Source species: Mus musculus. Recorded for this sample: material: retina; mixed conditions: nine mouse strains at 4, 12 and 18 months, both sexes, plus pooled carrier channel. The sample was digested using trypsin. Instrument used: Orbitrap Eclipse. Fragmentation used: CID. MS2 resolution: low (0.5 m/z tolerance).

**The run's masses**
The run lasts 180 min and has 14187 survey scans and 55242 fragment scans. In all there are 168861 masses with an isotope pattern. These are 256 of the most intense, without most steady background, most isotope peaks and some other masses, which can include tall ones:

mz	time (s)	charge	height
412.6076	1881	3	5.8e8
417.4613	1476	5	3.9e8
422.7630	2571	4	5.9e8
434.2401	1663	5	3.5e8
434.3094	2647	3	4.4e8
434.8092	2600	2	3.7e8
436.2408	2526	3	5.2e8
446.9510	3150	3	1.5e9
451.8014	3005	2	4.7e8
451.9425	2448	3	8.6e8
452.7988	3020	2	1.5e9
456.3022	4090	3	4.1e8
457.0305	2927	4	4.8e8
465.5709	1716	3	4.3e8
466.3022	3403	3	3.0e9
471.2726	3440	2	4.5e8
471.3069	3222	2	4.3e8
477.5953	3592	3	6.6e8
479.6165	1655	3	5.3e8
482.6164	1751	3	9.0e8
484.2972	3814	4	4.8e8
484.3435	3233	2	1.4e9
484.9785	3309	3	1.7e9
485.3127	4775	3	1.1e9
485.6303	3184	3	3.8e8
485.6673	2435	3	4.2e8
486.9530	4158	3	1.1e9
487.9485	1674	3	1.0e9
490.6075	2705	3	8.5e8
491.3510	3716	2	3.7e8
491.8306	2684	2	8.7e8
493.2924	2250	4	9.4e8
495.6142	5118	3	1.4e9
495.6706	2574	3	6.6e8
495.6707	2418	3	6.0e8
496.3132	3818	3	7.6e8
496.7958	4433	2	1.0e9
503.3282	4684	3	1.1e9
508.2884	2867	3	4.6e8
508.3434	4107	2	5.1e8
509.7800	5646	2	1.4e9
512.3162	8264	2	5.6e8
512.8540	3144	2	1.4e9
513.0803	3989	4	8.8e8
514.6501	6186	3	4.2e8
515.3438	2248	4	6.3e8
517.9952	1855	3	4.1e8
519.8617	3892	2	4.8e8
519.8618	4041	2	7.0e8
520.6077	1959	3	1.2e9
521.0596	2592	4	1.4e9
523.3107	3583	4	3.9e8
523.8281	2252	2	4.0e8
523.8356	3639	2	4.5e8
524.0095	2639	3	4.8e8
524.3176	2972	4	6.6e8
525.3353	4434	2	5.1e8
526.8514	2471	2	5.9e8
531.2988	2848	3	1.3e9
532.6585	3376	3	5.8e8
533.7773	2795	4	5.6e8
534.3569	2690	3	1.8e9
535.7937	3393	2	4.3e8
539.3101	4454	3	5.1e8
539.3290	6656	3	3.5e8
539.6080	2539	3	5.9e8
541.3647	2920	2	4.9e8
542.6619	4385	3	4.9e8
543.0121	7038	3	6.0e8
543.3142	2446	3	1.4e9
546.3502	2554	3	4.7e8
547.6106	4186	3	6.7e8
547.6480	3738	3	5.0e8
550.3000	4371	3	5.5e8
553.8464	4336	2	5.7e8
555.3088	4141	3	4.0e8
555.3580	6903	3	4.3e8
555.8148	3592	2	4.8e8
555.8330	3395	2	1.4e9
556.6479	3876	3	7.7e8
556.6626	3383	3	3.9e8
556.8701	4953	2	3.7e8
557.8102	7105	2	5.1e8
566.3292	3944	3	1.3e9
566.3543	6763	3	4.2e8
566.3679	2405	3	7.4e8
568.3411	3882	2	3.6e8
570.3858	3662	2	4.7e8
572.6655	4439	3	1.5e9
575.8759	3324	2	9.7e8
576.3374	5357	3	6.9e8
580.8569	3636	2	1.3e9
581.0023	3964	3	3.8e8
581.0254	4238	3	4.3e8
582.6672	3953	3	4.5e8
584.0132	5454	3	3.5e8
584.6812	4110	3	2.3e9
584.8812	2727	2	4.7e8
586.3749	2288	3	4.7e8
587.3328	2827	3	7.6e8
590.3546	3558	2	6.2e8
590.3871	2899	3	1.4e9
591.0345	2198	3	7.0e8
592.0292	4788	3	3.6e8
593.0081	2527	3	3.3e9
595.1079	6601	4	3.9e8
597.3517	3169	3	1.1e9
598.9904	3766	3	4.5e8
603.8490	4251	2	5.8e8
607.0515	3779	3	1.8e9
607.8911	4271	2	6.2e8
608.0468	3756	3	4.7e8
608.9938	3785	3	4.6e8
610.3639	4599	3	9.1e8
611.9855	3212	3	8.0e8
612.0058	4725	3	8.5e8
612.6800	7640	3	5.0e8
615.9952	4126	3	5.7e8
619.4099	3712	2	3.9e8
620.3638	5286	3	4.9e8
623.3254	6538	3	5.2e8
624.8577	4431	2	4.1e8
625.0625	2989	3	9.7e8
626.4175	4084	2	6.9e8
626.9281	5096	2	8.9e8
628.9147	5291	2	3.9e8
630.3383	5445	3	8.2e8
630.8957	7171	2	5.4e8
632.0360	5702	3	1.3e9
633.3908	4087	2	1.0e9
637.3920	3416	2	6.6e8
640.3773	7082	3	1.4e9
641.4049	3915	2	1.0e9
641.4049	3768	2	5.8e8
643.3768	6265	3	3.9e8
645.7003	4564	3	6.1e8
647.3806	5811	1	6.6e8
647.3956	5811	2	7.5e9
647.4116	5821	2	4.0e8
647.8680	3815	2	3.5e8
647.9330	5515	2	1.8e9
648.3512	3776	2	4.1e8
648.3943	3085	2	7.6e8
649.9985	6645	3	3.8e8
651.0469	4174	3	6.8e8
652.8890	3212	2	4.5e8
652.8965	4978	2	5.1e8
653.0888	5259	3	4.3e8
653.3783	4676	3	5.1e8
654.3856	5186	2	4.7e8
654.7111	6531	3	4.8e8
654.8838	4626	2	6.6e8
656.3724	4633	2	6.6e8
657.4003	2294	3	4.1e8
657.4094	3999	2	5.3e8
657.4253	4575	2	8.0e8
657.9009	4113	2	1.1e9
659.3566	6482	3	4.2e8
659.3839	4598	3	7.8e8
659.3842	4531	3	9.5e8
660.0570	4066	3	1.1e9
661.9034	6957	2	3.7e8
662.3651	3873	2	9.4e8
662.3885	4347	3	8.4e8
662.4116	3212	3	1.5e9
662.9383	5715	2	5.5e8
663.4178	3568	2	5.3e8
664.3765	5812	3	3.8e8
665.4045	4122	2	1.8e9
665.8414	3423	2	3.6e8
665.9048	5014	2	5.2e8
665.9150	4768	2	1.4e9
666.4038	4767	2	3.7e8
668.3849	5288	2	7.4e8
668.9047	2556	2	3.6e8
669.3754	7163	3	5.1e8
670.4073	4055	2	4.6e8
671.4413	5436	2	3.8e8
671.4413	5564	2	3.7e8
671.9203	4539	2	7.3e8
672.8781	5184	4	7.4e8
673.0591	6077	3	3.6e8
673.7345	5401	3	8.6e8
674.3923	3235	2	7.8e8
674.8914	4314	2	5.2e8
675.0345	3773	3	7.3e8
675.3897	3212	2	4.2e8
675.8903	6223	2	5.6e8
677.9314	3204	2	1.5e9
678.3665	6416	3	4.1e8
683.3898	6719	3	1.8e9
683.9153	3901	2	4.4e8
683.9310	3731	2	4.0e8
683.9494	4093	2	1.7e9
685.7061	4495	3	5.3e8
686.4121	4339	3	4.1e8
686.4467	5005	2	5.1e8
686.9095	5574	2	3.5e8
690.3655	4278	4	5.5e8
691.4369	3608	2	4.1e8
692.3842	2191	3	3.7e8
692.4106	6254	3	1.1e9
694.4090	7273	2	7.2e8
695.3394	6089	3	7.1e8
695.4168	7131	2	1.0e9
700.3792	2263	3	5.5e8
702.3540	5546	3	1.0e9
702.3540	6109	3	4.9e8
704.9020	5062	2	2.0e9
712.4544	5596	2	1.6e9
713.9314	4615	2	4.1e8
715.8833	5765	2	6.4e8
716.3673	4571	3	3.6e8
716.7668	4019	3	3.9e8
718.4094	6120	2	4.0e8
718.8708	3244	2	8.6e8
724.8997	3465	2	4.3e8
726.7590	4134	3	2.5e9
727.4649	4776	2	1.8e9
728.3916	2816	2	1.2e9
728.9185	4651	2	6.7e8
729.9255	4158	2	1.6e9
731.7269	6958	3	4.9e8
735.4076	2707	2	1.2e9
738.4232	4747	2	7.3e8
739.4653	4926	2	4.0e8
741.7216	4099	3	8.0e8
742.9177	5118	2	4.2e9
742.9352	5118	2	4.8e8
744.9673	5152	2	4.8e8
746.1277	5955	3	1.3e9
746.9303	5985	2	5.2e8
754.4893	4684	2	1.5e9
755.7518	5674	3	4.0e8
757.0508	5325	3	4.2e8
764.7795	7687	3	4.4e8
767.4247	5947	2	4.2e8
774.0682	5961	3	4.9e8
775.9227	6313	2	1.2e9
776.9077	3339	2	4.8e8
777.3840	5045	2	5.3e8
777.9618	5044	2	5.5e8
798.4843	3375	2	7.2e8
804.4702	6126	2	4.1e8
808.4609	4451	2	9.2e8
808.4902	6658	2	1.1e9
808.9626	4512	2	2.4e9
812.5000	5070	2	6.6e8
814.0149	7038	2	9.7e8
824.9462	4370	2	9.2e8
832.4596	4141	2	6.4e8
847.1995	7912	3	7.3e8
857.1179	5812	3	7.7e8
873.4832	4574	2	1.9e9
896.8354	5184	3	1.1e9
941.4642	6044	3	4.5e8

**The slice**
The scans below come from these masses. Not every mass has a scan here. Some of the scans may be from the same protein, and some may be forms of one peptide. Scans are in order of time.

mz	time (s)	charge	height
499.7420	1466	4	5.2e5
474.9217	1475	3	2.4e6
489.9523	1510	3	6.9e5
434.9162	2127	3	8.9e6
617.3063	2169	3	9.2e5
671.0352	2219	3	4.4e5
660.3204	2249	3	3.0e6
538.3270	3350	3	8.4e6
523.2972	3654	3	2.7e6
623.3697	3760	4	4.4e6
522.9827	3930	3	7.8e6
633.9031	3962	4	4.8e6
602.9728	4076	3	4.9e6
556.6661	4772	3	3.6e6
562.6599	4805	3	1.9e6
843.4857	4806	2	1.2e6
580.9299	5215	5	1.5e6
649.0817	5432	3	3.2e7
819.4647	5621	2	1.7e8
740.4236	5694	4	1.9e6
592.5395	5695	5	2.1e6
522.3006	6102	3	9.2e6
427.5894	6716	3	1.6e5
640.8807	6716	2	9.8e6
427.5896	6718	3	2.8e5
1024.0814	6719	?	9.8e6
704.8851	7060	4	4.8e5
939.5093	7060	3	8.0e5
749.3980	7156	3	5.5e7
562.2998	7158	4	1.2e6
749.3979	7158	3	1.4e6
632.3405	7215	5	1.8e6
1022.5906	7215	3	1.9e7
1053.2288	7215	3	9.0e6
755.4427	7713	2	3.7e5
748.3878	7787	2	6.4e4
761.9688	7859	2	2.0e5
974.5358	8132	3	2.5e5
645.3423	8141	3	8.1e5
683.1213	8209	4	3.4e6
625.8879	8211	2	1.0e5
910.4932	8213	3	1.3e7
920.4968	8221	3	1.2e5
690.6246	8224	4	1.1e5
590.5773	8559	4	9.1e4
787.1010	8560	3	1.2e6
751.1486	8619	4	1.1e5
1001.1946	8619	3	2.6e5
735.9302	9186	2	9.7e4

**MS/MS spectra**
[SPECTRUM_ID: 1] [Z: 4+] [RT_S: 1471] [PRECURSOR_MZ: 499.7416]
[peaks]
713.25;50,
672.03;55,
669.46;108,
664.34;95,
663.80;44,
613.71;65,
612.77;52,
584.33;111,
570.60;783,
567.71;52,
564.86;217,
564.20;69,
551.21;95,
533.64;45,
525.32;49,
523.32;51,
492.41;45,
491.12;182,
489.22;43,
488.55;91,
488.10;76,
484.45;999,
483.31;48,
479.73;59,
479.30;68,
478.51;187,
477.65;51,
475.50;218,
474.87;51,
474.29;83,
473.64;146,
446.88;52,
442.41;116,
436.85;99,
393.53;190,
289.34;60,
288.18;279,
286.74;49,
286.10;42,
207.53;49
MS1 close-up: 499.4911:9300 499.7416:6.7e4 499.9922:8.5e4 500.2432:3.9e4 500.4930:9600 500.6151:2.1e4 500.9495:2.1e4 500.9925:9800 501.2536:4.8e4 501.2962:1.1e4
Proposed sequence: (+304.21)-HEVNQHEEDGNDLR - strong
Annotation:
y2	288.18
b1	442.41
y8++	474.29
b12+++	570.60
y11++	663.80
y12++	713.25

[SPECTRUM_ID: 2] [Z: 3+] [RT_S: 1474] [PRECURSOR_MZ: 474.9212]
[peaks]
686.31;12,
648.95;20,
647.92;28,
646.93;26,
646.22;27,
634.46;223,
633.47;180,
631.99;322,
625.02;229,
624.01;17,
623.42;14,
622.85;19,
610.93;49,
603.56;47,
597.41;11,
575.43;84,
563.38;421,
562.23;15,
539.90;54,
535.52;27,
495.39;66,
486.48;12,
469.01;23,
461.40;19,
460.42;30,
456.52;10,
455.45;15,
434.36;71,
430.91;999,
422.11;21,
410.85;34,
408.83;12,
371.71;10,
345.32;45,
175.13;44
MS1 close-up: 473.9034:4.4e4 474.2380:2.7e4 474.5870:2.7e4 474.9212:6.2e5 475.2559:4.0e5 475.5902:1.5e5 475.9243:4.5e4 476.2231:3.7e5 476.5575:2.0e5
Proposed sequence: (+304.21)-EETREEAVR - strong
Annotation:
y1	175.13
y3	345.32
b4++	410.85
y7++	430.91
b1	434.36
precursor-H2O+++	469.01
y8++	495.39
b6++	539.90
b2	563.38
b7++	575.43
b8++	625.02

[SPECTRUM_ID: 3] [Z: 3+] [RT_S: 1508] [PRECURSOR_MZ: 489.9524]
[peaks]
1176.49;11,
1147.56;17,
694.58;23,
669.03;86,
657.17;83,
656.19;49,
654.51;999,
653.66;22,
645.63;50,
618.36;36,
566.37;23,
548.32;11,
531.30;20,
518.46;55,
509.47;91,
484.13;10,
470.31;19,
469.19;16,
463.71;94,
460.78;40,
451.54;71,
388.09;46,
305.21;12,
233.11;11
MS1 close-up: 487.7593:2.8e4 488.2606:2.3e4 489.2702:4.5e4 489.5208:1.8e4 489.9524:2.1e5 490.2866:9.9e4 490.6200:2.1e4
Proposed sequence: (+304.21)-SRPEQDK(+304.21) - very strong
Annotation:
b4++	388.09
y1	451.54
y5++	460.78
b6++	509.47
y2	566.37
b3	645.63
y3	694.58

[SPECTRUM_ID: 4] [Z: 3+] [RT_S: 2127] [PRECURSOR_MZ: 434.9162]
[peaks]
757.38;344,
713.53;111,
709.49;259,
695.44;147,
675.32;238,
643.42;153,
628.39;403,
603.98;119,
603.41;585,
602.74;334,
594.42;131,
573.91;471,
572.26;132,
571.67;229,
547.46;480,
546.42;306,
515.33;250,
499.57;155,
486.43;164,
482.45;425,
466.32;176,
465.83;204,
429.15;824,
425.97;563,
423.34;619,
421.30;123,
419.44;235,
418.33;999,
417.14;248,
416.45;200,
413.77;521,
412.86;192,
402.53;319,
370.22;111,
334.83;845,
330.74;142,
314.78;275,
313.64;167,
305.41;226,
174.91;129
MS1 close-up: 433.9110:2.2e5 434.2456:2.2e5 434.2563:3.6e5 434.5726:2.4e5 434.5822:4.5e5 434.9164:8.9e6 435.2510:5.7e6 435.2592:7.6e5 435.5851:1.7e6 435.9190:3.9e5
Proposed sequence: (+304.21)-ALGPGGELER - very strong
Annotation:
y1	174.91
y6++	330.74
b6-H2O++ or y7-H2O++	370.22
y3	417.14
precursor-H2O+++	429.15
y4 or b3	546.42
y5	603.41
b4	643.42
y7	757.38

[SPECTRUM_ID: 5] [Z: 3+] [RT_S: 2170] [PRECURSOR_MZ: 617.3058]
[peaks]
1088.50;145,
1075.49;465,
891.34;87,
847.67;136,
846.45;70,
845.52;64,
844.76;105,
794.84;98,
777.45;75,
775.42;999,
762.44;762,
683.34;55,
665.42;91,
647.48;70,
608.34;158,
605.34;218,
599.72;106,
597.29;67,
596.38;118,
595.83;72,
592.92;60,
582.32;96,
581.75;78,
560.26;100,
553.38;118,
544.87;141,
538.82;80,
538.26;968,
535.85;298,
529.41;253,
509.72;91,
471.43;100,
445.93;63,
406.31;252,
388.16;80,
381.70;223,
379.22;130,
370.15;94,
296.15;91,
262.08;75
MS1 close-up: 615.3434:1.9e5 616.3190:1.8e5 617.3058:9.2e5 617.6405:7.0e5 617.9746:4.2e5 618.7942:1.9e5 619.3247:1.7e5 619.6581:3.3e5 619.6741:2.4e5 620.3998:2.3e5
Proposed sequence: (+304.21)-TPGSQPSEPC(+57.02)SGVSR - very strong
Annotation:
y2	262.08
y7++	381.70
b1	406.31
b7-H2O++	471.43
y10-H2O++	529.41
b8-H2O++	535.85
y10++	538.26
b8++	544.87
b3	560.26
b4	647.48
y6	665.42
y7	762.44
b5	775.42
b13++	794.84
y8	891.34
y10	1075.49
b8	1088.50

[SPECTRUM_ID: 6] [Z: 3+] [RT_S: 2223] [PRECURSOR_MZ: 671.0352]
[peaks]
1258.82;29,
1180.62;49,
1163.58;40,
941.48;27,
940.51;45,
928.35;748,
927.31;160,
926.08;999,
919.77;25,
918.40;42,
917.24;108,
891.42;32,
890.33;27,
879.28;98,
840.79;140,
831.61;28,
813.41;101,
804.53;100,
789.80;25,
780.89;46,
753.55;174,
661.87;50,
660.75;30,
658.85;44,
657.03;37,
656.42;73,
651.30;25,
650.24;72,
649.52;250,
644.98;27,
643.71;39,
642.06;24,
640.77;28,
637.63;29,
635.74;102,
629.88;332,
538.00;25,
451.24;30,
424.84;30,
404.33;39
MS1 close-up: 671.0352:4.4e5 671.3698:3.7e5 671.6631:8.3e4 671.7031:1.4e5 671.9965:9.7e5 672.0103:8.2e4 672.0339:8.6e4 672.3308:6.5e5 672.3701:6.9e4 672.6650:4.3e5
Proposed sequence: (+304.21)-VC(+57.02)AGRPTPDSQSK(+304.21) - very strong
Annotation:
b1	404.33
b5++	424.84
y1	451.24
b9++	629.88
y3-NH3	649.52
y9++	660.75
y4	753.55
b12++	780.89
y12++	804.53
y8	1163.58
b9	1258.82

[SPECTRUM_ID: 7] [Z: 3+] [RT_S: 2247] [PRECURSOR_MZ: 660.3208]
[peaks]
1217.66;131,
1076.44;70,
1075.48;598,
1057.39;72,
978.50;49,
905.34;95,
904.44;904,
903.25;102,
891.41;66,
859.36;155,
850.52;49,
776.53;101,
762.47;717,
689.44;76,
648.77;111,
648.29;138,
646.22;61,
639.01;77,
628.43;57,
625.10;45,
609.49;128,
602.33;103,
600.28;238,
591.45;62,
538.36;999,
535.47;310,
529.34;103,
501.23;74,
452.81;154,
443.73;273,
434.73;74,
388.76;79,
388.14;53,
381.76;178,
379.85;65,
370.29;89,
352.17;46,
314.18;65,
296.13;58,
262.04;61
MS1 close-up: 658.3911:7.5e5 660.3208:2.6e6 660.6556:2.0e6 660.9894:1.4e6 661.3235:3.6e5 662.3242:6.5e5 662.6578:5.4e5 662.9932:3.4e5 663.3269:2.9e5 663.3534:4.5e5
Relative to scan 5, the neutral mass is about 129.04 Da heavier. Recurring here: that scan's y2, y7, y7++, y8, y10 and y10++. Shifted by that mass: scan 5's b1 to 535.47 (b2 here), b3 to 689.44 (b4 here), b4 to 776.53 (b5 here), b5 to 904.44 (b6 here), b8 to 1217.66 (b9 here).
Proposed sequence: (+304.21)-ETPGSQPSEPC(+57.02)SGVSR - very strong
Annotation:
y2	262.04
y7++	381.76
b6++	452.81
y10-H2O++	529.34
b2	535.47
y10++	538.36
b9-H2O++	600.28
y11++	602.33
b9++	609.49
y12++	646.22
y6-NH3	648.29
b10-H2O++	648.77
b4	689.44
y7	762.47
b5	776.53
b14-H2O++	850.52
b14++	859.36
y8	891.41
b15++	903.25
b6	904.44
b6 M+1	905.34
y9	978.50
y10	1075.48
y10 M+1	1076.44
b9	1217.66

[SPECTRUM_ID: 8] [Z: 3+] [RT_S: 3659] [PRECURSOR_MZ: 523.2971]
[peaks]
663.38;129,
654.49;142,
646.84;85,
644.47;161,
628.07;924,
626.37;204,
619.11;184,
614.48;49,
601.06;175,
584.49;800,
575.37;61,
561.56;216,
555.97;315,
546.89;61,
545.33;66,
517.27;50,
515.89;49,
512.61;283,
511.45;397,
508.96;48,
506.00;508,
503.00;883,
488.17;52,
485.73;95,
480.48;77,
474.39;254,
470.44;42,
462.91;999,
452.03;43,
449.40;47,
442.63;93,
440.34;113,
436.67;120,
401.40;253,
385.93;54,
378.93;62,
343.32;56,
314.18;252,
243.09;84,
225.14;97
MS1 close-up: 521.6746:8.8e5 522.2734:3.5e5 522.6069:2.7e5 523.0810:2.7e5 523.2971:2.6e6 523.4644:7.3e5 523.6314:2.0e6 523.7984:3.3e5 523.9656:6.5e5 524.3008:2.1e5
Proposed sequence: (+42.01)-SLASGSVPAAPHK(+304.21) - very strong
Annotation:
b2-H2O	225.14
b2	243.09
b3	314.18
y3++	343.32
y4++	378.93
b4	401.40
b5-H2O	440.34
b10++ or y11+++	442.63
y6++	462.91
b6	545.33
y8++	555.97
y9++	584.49
y10-H2O++	619.11
b7-H2O	626.37
y10++	628.07
b7	644.47
y11++	663.38

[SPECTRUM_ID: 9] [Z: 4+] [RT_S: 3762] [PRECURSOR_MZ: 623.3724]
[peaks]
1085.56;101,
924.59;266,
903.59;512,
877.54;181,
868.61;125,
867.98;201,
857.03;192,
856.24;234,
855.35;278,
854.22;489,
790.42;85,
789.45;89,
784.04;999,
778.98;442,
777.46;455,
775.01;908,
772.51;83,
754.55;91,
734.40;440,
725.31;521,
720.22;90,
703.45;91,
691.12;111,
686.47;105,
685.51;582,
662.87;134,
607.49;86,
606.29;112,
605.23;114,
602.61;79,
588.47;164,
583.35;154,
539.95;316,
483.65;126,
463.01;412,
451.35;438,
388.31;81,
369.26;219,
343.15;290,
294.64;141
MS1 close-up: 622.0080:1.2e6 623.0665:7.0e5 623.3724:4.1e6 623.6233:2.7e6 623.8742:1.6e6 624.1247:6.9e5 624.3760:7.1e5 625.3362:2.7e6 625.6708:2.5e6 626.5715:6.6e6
Proposed sequence: (+304.21)-K(+304.21)PMSLASGSVPAAPHK(+304.21) - very strong
Annotation:
y2++	294.64
b1++	369.26
y1	451.35
y6++	463.01
b3++	483.65
b5++	583.35
y2	588.47
y3	685.51
y3 M+1	686.47
b8++	691.12
y12++	720.22
b9++	734.40
y13-H2O++	754.55
b10-H2O++	775.01
b10++	784.04
b12++	867.98
y15++	877.54
b13++	903.59
y6	924.59

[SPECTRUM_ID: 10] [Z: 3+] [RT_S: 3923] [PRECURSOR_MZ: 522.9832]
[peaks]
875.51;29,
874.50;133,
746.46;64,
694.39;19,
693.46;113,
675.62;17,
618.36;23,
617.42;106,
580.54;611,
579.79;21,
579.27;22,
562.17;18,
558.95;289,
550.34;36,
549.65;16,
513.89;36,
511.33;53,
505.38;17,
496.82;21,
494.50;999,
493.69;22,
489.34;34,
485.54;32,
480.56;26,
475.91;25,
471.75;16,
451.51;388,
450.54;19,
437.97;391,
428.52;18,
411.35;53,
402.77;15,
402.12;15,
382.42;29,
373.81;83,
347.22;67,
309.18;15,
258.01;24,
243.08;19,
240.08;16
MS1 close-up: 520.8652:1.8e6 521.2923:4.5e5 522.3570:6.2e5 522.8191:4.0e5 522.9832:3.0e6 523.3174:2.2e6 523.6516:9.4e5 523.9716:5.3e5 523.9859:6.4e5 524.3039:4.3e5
Proposed sequence: (+304.21)-ALQEQLEK(+304.21) - very strong
Annotation:
y3++	347.22
b4++	373.81
y4++	411.35
b5++	437.97
y1	451.51
y5++	475.91
b2	489.34
b6++	494.50
b7++	558.95
y2	580.54
b3	617.42
b3 M+1	618.36
y3	693.46
y3 M+1	694.39
b4	746.46
b5	874.50
b5 M+1	875.51

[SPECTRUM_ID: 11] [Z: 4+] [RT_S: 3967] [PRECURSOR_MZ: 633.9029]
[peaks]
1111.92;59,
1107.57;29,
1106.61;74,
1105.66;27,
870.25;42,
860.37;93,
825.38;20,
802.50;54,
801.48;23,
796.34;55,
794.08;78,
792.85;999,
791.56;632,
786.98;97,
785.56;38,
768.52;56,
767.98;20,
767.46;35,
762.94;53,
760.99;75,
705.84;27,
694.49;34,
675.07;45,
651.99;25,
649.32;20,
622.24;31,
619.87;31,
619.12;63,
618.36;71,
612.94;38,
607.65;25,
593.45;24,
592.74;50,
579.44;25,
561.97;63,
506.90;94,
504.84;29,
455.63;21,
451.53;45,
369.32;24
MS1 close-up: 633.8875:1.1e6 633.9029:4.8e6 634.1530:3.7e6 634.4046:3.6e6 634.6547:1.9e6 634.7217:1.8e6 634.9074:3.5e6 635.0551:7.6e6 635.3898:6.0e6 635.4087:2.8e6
Proposed sequence: (+304.21)-K(+304.21)ATVNLLGDEK(+304.21)K(+304.21) - very strong
Annotation:
y3++	506.90
b6++	618.36
y6++	649.32
b7++	675.07
b9++	760.99
y8++	762.94
b2-NH3	791.56
b5-NH3	1105.66

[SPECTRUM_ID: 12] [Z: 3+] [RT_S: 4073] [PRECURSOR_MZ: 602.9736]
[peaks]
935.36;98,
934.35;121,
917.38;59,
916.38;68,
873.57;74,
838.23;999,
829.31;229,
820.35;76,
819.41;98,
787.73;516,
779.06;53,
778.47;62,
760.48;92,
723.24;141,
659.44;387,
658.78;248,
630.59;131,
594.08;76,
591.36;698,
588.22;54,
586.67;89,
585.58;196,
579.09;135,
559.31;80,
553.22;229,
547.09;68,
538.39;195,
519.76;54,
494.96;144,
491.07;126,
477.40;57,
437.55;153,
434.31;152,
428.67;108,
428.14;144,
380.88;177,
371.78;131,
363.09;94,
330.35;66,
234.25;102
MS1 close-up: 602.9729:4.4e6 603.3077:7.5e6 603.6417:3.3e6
Proposed sequence: (+304.21)-EPQTLDSQIQETN - very strong
Annotation:
y2	234.25
y3	363.09
b4++	380.88
b1	434.31
y4	491.07
b6++	494.96
b7++	538.39
b9++	658.78
b3	659.44
b10++	723.24
b4	760.48
b11-H2O++	778.47
b11++	787.73
y7	819.41
b12++	838.23
b5	873.57
y8-H2O	916.38
y8	934.35

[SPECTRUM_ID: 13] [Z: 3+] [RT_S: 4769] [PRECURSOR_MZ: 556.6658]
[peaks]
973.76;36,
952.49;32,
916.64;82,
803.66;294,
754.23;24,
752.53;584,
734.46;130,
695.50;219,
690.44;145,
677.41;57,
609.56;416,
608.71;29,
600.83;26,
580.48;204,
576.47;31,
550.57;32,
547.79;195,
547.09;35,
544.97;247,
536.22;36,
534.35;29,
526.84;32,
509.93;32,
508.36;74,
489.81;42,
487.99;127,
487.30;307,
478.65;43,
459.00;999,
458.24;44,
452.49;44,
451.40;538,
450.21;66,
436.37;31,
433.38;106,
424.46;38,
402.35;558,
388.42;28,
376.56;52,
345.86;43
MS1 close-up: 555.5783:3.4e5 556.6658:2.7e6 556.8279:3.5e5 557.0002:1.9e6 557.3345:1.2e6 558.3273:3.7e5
Proposed sequence: (+304.21)-ATVNLLGDEK(+304.21) - very strong
Annotation:
b5++	402.35
y5++ or y1-H2O	433.38
y1	451.40
y1 M+1	452.49
b6++	459.00
b7++	487.30
y6++	489.81
b8++	544.97
y7++	547.09
b3	576.47
y2	580.48
b9++	609.56
y3-H2O	677.41
b4	690.44
y3	695.50
y4-H2O	734.46
y4	752.53
b5	803.66
b6	916.64
b7	973.76

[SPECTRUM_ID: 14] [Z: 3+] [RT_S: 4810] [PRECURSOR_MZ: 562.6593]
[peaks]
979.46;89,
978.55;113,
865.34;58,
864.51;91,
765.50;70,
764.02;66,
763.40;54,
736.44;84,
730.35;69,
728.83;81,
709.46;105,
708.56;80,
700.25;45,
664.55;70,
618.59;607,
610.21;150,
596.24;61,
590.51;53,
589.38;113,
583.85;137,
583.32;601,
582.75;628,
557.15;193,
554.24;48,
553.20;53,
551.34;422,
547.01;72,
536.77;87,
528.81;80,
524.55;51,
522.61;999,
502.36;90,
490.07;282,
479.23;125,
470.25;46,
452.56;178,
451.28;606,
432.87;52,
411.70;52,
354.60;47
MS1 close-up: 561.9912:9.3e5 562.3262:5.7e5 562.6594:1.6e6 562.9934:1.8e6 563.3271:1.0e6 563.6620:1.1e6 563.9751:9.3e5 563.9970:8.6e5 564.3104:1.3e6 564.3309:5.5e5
Proposed sequence: (+304.21)-GVQFQNWAK(+304.21) - very strong
Annotation:
y4++	411.70
b5++	432.87
y1	451.28
b6++	490.07
b7++	582.75
b3	589.38
b3 M+1	590.51
b8++	618.59
y3	708.56
b4	736.44
b5	864.51
b5 M+1	865.34
b6	978.55
b6 M+1	979.46

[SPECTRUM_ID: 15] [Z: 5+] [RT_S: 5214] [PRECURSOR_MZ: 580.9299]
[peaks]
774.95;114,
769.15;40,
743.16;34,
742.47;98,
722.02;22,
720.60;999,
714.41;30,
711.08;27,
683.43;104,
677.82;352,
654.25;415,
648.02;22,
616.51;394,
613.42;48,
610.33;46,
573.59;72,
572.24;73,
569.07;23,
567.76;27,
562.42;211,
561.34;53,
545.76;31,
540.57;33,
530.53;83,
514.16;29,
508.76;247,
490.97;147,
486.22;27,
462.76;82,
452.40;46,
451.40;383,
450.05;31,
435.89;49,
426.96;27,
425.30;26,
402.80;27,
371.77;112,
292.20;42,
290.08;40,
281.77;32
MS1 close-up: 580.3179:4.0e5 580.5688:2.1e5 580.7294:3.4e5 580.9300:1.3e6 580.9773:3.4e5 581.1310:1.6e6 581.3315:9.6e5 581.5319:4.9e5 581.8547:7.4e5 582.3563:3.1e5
Proposed sequence: (+304.21)-LHTLEEEK(+304.21)EELAQYQK(+304.21) - very strong
Annotation:
y3++	371.77
y1	451.40
y1 M+1	452.40
b8+++	530.53
y2-H2O	561.34
y2-NH3	562.42
b10+++	616.51
b11+++	654.25
b12+++	677.82
b13+++	720.60
y3	742.47
b14+++	774.95

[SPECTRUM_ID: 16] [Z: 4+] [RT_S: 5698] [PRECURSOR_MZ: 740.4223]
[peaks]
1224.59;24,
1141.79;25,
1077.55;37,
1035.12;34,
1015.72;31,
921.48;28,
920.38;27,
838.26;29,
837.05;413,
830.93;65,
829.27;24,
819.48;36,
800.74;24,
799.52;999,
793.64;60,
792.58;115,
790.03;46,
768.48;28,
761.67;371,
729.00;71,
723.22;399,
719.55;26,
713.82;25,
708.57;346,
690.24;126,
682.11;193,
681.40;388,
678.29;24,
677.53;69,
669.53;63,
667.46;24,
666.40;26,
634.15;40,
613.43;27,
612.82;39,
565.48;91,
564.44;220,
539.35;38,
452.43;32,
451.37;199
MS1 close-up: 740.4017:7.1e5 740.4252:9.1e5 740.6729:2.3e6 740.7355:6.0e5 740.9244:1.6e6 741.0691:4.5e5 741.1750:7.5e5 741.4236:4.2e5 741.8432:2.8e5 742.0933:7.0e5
Proposed sequence: (+304.21)-ETAHWK(+304.21)PPPWNDVDILK(+304.21) - strong
Annotation:
y1	451.37
y1 M+1	452.43
y2	564.44
y2 M+1	565.48
y3	677.53
b6++	681.40
b12+++	690.24
b13+++	723.22
b14+++	761.67
y4	792.58
y4 M+1	793.64
y11++	799.52
b16+++	837.05
y12++	1015.72
b14++	1141.79

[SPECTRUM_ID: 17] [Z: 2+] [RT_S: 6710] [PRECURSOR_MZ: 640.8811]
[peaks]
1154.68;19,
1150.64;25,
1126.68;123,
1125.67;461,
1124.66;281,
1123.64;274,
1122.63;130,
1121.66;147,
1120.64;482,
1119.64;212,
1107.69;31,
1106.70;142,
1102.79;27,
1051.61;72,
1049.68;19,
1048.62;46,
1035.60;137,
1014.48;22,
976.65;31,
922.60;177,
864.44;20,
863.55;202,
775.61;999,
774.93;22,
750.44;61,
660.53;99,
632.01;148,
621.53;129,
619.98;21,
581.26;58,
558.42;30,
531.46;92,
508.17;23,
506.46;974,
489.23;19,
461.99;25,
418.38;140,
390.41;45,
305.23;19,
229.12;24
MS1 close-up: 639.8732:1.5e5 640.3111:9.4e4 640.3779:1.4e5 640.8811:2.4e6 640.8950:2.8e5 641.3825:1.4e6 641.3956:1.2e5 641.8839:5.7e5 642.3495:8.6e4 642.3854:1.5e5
Proposed sequence: (+304.21)-LIEDFLAR - very strong
Annotation:
y2-NH3	229.12
a1	390.41
b1	418.38
y4	506.46
b2	531.46
y5	621.53
precursor-H2O++	632.01
b3	660.53
y6	750.44
b4	775.61
y7	863.55
y7 M+1	864.44
b5	922.60
b6	1035.60
b7	1106.70
b7 M+1	1107.69

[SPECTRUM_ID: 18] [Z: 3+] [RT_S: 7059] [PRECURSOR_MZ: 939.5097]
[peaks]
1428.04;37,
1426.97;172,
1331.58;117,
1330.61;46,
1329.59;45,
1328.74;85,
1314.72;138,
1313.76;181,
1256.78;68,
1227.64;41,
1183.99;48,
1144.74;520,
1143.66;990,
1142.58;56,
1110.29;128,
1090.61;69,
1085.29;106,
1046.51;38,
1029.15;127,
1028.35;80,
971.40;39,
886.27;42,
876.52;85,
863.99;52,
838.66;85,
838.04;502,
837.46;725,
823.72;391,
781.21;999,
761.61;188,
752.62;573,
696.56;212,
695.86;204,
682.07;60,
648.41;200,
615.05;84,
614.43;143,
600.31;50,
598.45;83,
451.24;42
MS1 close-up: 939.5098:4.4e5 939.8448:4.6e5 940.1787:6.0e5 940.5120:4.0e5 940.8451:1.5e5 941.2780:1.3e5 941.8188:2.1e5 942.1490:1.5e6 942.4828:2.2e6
Proposed sequence: (+304.21)-VMLPGQC(+57.02)HYLGLPVADYFK(+304.21) - very strong
Annotation:
y1	451.24
y2	598.45
b8++	614.43
b3	648.41
b9++	695.86
b10++	752.62
y3 or y17+++	761.61
b11++	781.21
b12++	837.46
y12++	863.99
y4	876.52
b13++	886.27
b15++	971.40
y6	1046.51
y16++	1085.29
b7	1090.61
b17++	1110.29
y7	1143.66
y7 M+1	1144.74
b8	1227.64
y8	1256.78
y9	1313.76
y9 M+1	1314.72
y10	1426.97
y10 M+1	1428.04

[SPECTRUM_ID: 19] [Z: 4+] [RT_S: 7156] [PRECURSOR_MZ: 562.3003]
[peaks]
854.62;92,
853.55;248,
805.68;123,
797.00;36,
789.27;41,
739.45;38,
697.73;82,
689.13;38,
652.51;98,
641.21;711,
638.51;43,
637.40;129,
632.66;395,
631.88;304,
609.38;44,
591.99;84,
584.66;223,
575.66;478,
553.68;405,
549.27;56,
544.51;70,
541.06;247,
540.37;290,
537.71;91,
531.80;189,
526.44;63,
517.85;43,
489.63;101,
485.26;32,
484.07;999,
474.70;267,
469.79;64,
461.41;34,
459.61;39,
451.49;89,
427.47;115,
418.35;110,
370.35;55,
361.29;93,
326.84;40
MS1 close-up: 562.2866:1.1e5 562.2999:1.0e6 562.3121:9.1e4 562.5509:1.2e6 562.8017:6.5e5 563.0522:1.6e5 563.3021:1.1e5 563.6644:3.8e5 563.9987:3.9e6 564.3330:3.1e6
Proposed sequence: (+304.21)-ALYSNILGEENTYLWR - very strong
Annotation:
y2	361.29
a2	461.41
b6++	484.07
b7++	540.37
y9++	584.66
y10-H2O++	631.88
y4	637.40
y4 M+1	638.51
y10++	641.21
b3	652.51
b4	739.45
b12++	805.68
b5	853.55
b5 M+1	854.62

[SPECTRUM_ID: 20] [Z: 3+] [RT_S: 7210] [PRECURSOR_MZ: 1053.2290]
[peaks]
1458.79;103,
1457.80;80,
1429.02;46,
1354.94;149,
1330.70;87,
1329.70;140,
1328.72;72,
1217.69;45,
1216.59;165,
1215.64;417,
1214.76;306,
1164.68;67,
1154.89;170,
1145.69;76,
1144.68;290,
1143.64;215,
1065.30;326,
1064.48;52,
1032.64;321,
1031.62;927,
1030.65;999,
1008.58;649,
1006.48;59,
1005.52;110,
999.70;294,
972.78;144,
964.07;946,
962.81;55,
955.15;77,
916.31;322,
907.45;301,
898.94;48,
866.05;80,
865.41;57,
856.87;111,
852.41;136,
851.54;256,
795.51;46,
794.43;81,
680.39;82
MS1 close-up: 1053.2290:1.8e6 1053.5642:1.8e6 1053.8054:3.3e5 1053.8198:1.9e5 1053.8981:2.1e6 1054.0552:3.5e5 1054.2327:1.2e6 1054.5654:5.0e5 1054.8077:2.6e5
Proposed sequence: (+304.21)-GGGGFGGGPGPGGLQSGQTIALPAQGLIEFR - strong
Annotation:
b5	680.39
b7	794.43
b7 M+1	795.51
b18++	865.41
b19++	916.31
b20++	972.78
b10	1005.52
b10 M+1	1006.48
y9	1030.65
b22++	1064.48
y10	1143.64
y11	1214.76
b14	1329.70
b14 M+1	1330.70
y13	1429.02
b15	1457.80

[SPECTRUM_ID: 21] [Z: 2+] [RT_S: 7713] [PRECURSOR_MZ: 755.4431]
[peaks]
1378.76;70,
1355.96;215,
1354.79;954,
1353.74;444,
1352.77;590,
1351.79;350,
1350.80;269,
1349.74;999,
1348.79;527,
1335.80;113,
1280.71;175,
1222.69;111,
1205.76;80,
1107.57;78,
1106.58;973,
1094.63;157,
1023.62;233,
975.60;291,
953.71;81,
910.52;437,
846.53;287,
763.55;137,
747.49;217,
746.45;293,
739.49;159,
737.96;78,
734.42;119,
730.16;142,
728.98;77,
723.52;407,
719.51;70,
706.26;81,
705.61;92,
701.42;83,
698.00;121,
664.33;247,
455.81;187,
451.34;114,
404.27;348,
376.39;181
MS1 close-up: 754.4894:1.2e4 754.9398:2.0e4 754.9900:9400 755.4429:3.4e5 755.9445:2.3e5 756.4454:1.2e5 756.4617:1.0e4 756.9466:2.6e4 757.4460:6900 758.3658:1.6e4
Proposed sequence: (+304.21)-VMEVFLAQLR - very strong
Annotation:
a1	376.39
b1	404.27
b3	664.33
precursor-H2O++	746.45
y6	747.49
b4	763.55
y7	846.53
b5	910.52
y8	975.60
b6	1023.62
b7	1094.63
y9	1106.58
y9 M+1	1107.57
b8-NH3	1205.76
b8	1222.69
b9	1335.80

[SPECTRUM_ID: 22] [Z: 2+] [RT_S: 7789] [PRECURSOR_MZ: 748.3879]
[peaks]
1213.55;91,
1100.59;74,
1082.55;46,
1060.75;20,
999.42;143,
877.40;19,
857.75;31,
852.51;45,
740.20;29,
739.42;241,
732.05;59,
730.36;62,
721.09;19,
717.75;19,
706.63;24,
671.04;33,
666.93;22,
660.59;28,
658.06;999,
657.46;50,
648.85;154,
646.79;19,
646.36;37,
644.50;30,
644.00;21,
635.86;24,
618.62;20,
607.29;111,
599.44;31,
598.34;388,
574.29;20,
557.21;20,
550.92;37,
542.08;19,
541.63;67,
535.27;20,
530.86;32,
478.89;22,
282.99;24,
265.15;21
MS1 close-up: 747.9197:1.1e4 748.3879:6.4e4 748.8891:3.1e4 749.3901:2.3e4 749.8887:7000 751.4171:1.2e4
Proposed sequence: (+304.21)-MSSELFTLTY - very strong
Annotation:
y2-H2O	265.15
y2	282.99
y5	644.50
b5	852.51
b6	999.42
y9	1060.75
b7-H2O	1082.55
b7	1100.59
b8	1213.55

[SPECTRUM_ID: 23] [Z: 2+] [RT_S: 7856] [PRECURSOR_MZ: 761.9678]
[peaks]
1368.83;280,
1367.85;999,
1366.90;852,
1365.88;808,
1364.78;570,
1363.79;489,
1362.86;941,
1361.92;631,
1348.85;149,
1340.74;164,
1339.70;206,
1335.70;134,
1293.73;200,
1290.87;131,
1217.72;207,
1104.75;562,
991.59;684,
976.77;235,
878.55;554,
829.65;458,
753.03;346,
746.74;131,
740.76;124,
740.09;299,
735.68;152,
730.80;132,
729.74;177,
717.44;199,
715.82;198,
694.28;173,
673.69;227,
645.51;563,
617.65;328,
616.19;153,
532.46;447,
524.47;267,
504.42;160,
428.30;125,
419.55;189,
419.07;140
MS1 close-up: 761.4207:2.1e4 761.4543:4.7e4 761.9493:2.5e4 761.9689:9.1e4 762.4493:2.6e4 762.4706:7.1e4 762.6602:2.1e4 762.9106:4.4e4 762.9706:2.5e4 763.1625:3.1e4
Proposed sequence: (+304.21)-NIILAFASTLR - very strong
Annotation:
a2	504.42
b2	532.46
b3	645.51
precursor-H2O++	753.03
b5	829.65
y8	878.55
b6	976.77
y9	991.59
y10	1104.75
b9-H2O	1217.72
b10	1348.85

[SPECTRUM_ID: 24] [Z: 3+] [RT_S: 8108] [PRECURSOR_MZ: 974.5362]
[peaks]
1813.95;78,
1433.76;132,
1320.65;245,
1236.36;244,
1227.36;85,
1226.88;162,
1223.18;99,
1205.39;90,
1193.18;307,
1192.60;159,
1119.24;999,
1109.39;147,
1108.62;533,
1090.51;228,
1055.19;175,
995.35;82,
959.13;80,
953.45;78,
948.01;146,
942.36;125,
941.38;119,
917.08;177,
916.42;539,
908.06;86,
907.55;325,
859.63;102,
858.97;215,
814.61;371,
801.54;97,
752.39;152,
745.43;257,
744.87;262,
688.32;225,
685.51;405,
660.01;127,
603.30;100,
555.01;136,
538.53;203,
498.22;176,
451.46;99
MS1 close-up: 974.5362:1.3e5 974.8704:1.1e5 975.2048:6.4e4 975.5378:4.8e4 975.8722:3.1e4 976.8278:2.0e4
Proposed sequence: (+304.21)-PGGVHQDLPLGLLDDIYEFSK(+304.21) - very strong
Annotation:
y1	451.46
b3-H2O or b7++	498.22
y2	538.53
b8++	555.01
b9++ or y7++	603.30
b10++	660.01
y3	685.51
b11++	688.32
b12++	744.87
b5	752.39
b13++	801.54
y4	814.61
y12++ or b14++	858.97
y13++	907.55
b15++	916.42
b7	995.35
y6	1090.51
b8	1108.62
b18++	1119.24
b19++	1192.60
y7 or b9	1205.39
y19-H2O++	1223.18
b20-H2O++	1227.36
b20++	1236.36
y8	1320.65
y9	1433.76

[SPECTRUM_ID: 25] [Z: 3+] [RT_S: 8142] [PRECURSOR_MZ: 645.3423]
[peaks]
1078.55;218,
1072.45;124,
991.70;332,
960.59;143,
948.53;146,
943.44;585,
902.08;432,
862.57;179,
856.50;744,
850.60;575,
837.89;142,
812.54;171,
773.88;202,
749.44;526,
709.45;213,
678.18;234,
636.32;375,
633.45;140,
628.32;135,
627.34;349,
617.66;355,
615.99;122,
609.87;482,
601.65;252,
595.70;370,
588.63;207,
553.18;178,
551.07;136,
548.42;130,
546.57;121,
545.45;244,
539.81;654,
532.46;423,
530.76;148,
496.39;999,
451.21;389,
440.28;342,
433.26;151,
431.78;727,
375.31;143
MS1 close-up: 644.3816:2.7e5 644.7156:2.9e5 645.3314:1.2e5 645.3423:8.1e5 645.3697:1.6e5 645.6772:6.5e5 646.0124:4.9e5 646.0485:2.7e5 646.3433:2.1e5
Proposed sequence: (+304.21)-LMEALESPLEEQQI - strong
Annotation:
b4++	375.31
b7-H2O++	530.76
b7++	539.81
b8++	588.63
b10++	709.45
b4	749.44
b11++	773.88
b12++	837.89
y7	856.50
b5	862.57
b13++	902.08
y8	943.44
b6	991.70
y9	1072.45
b7	1078.55

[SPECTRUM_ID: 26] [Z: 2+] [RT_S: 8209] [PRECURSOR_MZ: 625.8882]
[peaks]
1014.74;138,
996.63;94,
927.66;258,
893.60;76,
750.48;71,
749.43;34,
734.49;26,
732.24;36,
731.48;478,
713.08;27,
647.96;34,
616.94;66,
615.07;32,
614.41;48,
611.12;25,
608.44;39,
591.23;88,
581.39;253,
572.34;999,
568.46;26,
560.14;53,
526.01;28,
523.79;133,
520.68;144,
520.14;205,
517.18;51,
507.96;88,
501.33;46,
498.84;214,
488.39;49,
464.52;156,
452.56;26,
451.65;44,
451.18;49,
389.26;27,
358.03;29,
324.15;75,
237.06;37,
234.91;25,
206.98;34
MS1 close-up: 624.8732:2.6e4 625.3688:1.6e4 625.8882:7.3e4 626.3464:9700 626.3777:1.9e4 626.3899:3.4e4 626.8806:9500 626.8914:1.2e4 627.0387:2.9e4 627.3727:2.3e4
Proposed sequence: (+304.21)-LVTLPVSFA - very strong
Annotation:
y2	237.06
y3	324.15
b2	517.18
y5	520.14
precursor-H2O++	616.94
b4	731.48
y7	734.49
b6	927.66
b7-H2O	996.63
b7	1014.74

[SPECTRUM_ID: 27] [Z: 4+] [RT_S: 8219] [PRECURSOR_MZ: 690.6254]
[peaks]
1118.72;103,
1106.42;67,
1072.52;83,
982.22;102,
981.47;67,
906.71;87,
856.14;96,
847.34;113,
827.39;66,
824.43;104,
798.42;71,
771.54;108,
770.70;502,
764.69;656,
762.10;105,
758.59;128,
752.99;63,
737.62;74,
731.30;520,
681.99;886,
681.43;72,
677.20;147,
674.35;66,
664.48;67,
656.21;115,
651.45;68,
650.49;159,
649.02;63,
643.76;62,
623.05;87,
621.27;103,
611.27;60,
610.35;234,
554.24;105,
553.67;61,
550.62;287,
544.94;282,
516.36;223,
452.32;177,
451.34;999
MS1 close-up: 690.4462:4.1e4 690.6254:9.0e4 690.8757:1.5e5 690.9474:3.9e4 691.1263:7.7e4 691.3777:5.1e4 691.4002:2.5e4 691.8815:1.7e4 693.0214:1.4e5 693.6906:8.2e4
Proposed sequence: (+304.21)-GGSDPETTGIQIWSEVFTVK(+304.21) - very strong
Annotation:
y1	451.34
y1 M+1	452.32
y2	550.62
b10++	610.35
b4	621.27
y8++	650.49
b11++	674.35
b12++	731.30
y10-H2O++	762.10
y10++	770.70
y4	798.42
y11++	827.39
b6	847.34
y12++	856.14
y13++	906.71
b16++	981.47
b9	1106.42
y17-H2O++	1118.72

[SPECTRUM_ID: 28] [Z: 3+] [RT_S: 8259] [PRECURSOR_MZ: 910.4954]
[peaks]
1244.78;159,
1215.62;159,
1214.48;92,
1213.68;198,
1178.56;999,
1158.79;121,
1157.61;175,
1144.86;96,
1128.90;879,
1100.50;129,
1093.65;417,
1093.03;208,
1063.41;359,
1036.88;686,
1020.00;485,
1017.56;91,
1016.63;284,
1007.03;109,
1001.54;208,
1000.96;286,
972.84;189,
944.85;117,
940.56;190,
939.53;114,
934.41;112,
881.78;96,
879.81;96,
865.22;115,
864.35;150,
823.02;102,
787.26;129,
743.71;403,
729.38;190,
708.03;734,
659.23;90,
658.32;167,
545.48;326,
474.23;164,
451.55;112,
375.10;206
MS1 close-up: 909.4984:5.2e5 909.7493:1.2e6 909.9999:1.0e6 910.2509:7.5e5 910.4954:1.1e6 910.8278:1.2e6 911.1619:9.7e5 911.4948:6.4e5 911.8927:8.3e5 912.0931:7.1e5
Proposed sequence: (+304.21)-ELQELVQAQAASGEELALAVAER - very strong
Annotation:
y3	375.10
y4	474.23
b10++	708.03
y7	729.38
b11++	743.71
b14++	879.81
b15++	944.85
b16++	1000.96
b6	1016.63
b6 M+1	1017.56
b17++	1036.88
b18++	1093.03
y10	1100.50
b19++	1128.90
y11	1157.61
y11 M+1	1158.79
b20++	1178.56
b21++	1213.68
b8	1215.62

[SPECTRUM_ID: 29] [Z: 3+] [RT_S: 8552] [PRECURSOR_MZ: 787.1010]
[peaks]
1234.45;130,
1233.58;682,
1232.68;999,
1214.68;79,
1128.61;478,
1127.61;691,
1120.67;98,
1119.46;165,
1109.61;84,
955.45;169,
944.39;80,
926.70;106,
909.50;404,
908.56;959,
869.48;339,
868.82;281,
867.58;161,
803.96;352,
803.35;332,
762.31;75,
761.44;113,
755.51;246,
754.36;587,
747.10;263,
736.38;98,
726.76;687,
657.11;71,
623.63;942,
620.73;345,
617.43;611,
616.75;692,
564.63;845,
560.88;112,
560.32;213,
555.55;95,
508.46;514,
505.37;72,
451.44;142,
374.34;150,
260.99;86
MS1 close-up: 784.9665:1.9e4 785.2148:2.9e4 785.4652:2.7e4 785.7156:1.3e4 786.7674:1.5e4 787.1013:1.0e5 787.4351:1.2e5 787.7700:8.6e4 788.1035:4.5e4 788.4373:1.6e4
Proposed sequence: (+304.21)-LDLDFPNLPYLMDGK(+304.21) - very strong
Annotation:
y1	451.44
a2	505.37
y2	508.46
y7-H2O++	555.55
b7++	560.32
y7++	564.63
b8++	616.75
y8++	620.73
y3	623.63
y10++	726.76
y4-H2O	736.38
b10++	747.10
y4	754.36
y4 M+1	755.51
b4	761.44
b11++	803.35
y5	867.58
b12++	868.82
b5	908.56
b5 M+1	909.50
b13++	926.70
b14++	955.45
y7-H2O	1109.61
b7	1119.46
y7	1127.61
y7 M+1	1128.61
b8-H2O	1214.68
b8	1232.68
b8 M+1	1233.58

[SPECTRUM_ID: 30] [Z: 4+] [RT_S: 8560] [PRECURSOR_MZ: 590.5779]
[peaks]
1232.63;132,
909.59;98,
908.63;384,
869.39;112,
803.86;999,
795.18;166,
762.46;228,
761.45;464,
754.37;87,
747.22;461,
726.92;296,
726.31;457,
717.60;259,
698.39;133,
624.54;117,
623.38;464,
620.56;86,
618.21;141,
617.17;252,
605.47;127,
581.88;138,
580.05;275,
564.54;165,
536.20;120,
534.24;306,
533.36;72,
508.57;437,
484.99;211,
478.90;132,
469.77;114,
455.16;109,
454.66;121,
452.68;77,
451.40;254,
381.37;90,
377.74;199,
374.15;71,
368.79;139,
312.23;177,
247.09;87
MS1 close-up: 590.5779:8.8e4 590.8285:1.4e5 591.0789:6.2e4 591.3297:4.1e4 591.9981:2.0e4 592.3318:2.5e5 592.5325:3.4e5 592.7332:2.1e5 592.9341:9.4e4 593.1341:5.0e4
Same neutral mass as scan 29, in a different charge state and at about the same time. The peaks in common include that scan's b8++, b10++, y1, y2, y3, y4, y7++ and y10++.
Proposed sequence: (+304.21)-LDLDFPNLPYLMDGK(+304.21) - very strong
Annotation:
y3++	312.23
y4++	377.74
b4++	381.37
y1	451.40
y2	508.57
b2	533.36
y7++	564.54
y3-H2O	605.47
b8++	617.17
y3	623.38
y3 M+1	624.54
y10-H2O++	717.60
y10++	726.31
b10++	747.22
y4	754.37
b4	761.45
b4 M+1	762.46
b11++	803.86
b12++	869.39
b5	908.63
b5 M+1	909.59
b8	1232.63

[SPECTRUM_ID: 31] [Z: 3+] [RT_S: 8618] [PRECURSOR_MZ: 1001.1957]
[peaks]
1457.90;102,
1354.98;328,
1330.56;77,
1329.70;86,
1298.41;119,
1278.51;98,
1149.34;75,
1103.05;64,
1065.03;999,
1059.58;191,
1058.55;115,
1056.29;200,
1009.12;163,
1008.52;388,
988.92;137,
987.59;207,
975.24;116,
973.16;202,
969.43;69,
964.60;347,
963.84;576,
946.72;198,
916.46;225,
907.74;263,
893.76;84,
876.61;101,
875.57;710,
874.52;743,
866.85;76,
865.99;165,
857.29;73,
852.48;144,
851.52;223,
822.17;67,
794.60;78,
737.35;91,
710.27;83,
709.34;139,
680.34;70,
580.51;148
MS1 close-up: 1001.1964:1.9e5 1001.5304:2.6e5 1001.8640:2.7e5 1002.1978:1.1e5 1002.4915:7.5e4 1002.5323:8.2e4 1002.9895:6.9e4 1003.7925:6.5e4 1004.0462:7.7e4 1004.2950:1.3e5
Relative to scan 20, the neutral mass is about 156.10 Da lighter. Shared peaks include that scan's b5, b7 and b14. Shifted by that mass: that scan's y9 to 874.52 (y8 here), y10 to 987.59 (y9 here), y11 to 1058.55 (y10 here).
Proposed sequence: (+304.21)-GGGGFGGGPGPGGLQSGQTIALPAQGLIEF - strong
Annotation:
b12++	580.51
b5	680.34
b6	737.35
b7	794.60
b8	851.52
b8 M+1	852.48
y8	874.52
b20-H2O++	963.84
y9	987.59
b21++	1008.52
y10	1058.55
b22++	1065.03
b14	1329.70
b14 M+1	1330.56
y14	1457.90

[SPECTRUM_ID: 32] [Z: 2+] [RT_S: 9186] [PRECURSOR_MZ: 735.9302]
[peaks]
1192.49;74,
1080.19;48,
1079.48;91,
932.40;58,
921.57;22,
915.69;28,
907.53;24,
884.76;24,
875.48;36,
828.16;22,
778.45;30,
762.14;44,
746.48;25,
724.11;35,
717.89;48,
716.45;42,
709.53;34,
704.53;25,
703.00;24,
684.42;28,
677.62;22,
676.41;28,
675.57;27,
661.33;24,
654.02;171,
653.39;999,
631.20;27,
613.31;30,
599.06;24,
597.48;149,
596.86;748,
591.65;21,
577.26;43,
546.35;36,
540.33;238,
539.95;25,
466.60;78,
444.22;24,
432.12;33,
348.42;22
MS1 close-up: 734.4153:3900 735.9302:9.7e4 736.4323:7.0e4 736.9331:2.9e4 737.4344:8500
Proposed sequence: unassigned

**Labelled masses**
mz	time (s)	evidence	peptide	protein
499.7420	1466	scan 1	(+304.21)-HEVNQHEEDGNDLR	Custos
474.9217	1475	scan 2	(+304.21)-EETREEAVR	Rlbp1
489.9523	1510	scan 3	(+304.21)-SRPEQDK(+304.21)	Dctn2
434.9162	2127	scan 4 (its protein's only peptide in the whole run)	(+304.21)-ALGPGGELER	Vma12 (rests on one peptide)
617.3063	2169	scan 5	(+304.21)-TPGSQPSEPC(+57.02)SGVSR	Map4
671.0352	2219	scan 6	(+304.21)-VC(+57.02)AGRPTPDSQSK(+304.21)	Synj1
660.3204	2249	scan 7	(+304.21)-ETPGSQPSEPC(+57.02)SGVSR	Map4
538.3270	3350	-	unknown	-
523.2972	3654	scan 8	(+42.01)-SLASGSVPAAPHK(+304.21)	Map4
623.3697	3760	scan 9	(+304.21)-K(+304.21)PMSLASGSVPAAPHK(+304.21)	Map4
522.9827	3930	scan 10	(+304.21)-ALQEQLEK(+304.21)	Pnn
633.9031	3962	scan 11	(+304.21)-K(+304.21)ATVNLLGDEK(+304.21)K(+304.21)	Reep5
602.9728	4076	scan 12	(+304.21)-EPQTLDSQIQETN	a variant or close relative of Map4
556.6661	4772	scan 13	(+304.21)-ATVNLLGDEK(+304.21)	Reep5
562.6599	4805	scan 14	(+304.21)-GVQFQNWAK(+304.21)	Gulo
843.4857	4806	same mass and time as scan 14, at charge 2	(+304.21)-GVQFQNWAK(+304.21)	Gulo
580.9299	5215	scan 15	(+304.21)-LHTLEEEK(+304.21)EELAQYQK(+304.21)	Smc3
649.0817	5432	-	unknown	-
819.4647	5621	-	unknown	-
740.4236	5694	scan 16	(+304.21)-ETAHWK(+304.21)PPPWNDVDILK(+304.21)	Ndufs2
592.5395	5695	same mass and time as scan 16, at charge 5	(+304.21)-ETAHWK(+304.21)PPPWNDVDILK(+304.21)	Ndufs2
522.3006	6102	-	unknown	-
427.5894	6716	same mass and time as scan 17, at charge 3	(+304.21)-LIEDFLAR	Trappc3
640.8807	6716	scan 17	(+304.21)-LIEDFLAR	Trappc3
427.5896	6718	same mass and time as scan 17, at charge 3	(+304.21)-LIEDFLAR	Trappc3
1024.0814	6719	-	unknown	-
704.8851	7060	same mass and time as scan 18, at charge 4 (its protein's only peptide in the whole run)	(+304.21)-VMLPGQC(+57.02)HYLGLPVADYFK(+304.21)	Eri3 (rests on one peptide)
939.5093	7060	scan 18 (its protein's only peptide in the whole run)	(+304.21)-VMLPGQC(+57.02)HYLGLPVADYFK(+304.21)	Eri3 (rests on one peptide)
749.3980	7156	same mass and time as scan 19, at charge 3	(+304.21)-ALYSNILGEENTYLWR	Slc25a3
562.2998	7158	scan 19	(+304.21)-ALYSNILGEENTYLWR	Slc25a3
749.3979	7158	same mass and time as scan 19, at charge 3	(+304.21)-ALYSNILGEENTYLWR	Slc25a3
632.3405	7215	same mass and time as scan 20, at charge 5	(+304.21)-GGGGFGGGPGPGGLQSGQTIALPAQGLIEFR	Purb
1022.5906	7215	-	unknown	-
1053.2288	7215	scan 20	(+304.21)-GGGGFGGGPGPGGLQSGQTIALPAQGLIEFR	Purb
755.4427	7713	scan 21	(+304.21)-VMEVFLAQLR	Pigs
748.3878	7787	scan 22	(+304.21)-MSSELFTLTY	Trappc3
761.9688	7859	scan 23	(+304.21)-NIILAFASTLR	Agl
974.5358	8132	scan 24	(+304.21)-PGGVHQDLPLGLLDDIYEFSK(+304.21)	Ndufs2
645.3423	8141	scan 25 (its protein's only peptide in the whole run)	(+304.21)-LMEALESPLEEQQI	Champ1 (rests on one peptide)
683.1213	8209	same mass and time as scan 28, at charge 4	(+304.21)-ELQELVQAQAASGEELALAVAER	Rlbp1
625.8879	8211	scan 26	(+304.21)-LVTLPVSFA	Lrrc59
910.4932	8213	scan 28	(+304.21)-ELQELVQAQAASGEELALAVAER	Rlbp1
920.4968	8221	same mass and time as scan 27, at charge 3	(+304.21)-GGSDPETTGIQIWSEVFTVK(+304.21)	Atl3
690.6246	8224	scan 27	(+304.21)-GGSDPETTGIQIWSEVFTVK(+304.21)	Atl3
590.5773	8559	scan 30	(+304.21)-LDLDFPNLPYLMDGK(+304.21)	Gstm5
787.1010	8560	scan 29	(+304.21)-LDLDFPNLPYLMDGK(+304.21)	Gstm5
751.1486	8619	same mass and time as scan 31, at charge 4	(+304.21)-GGGGFGGGPGPGGLQSGQTIALPAQGLIEF	Purb
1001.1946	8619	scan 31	(+304.21)-GGGGFGGGPGPGGLQSGQTIALPAQGLIEF	Purb
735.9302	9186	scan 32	unknown	-

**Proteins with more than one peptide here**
- Scans 2 and 28: 2 peptides of Retinaldehyde-binding protein 1 (Rlbp1, Q9Z275). These scans cover residues 56-87 of its 317 residues.
- Scans 5, 7, 8, 9 and 12: 5 peptides of Microtubule-associated protein 4 (Map4, P27546) or of its close relatives.
- Scans 11 and 13: 2 peptides of Receptor expression-enhancing protein (Reep5, G3X8R0). These scans cover residues 176-187 of its 189 residues.
- Scans 16 and 24: 2 peptides of NADH dehydrogenase [ubiquinone] iron-sulfur protein 2, mitochondrial (Ndufs2, Q91WD5). These scans cover residues 57-73 and 229-249 of its 463 residues.
- Scans 17 and 22: 2 peptides of Trafficking protein particle complex subunit 3 (Trappc3, O55013). These scans cover residues 14-23 and 55-62 of its 180 residues.
- Scans 20 and 31: 2 peptides of Transcriptional regulator protein Pur-beta (Purb, O35295). These scans cover residues 165-195 of its 324 residues.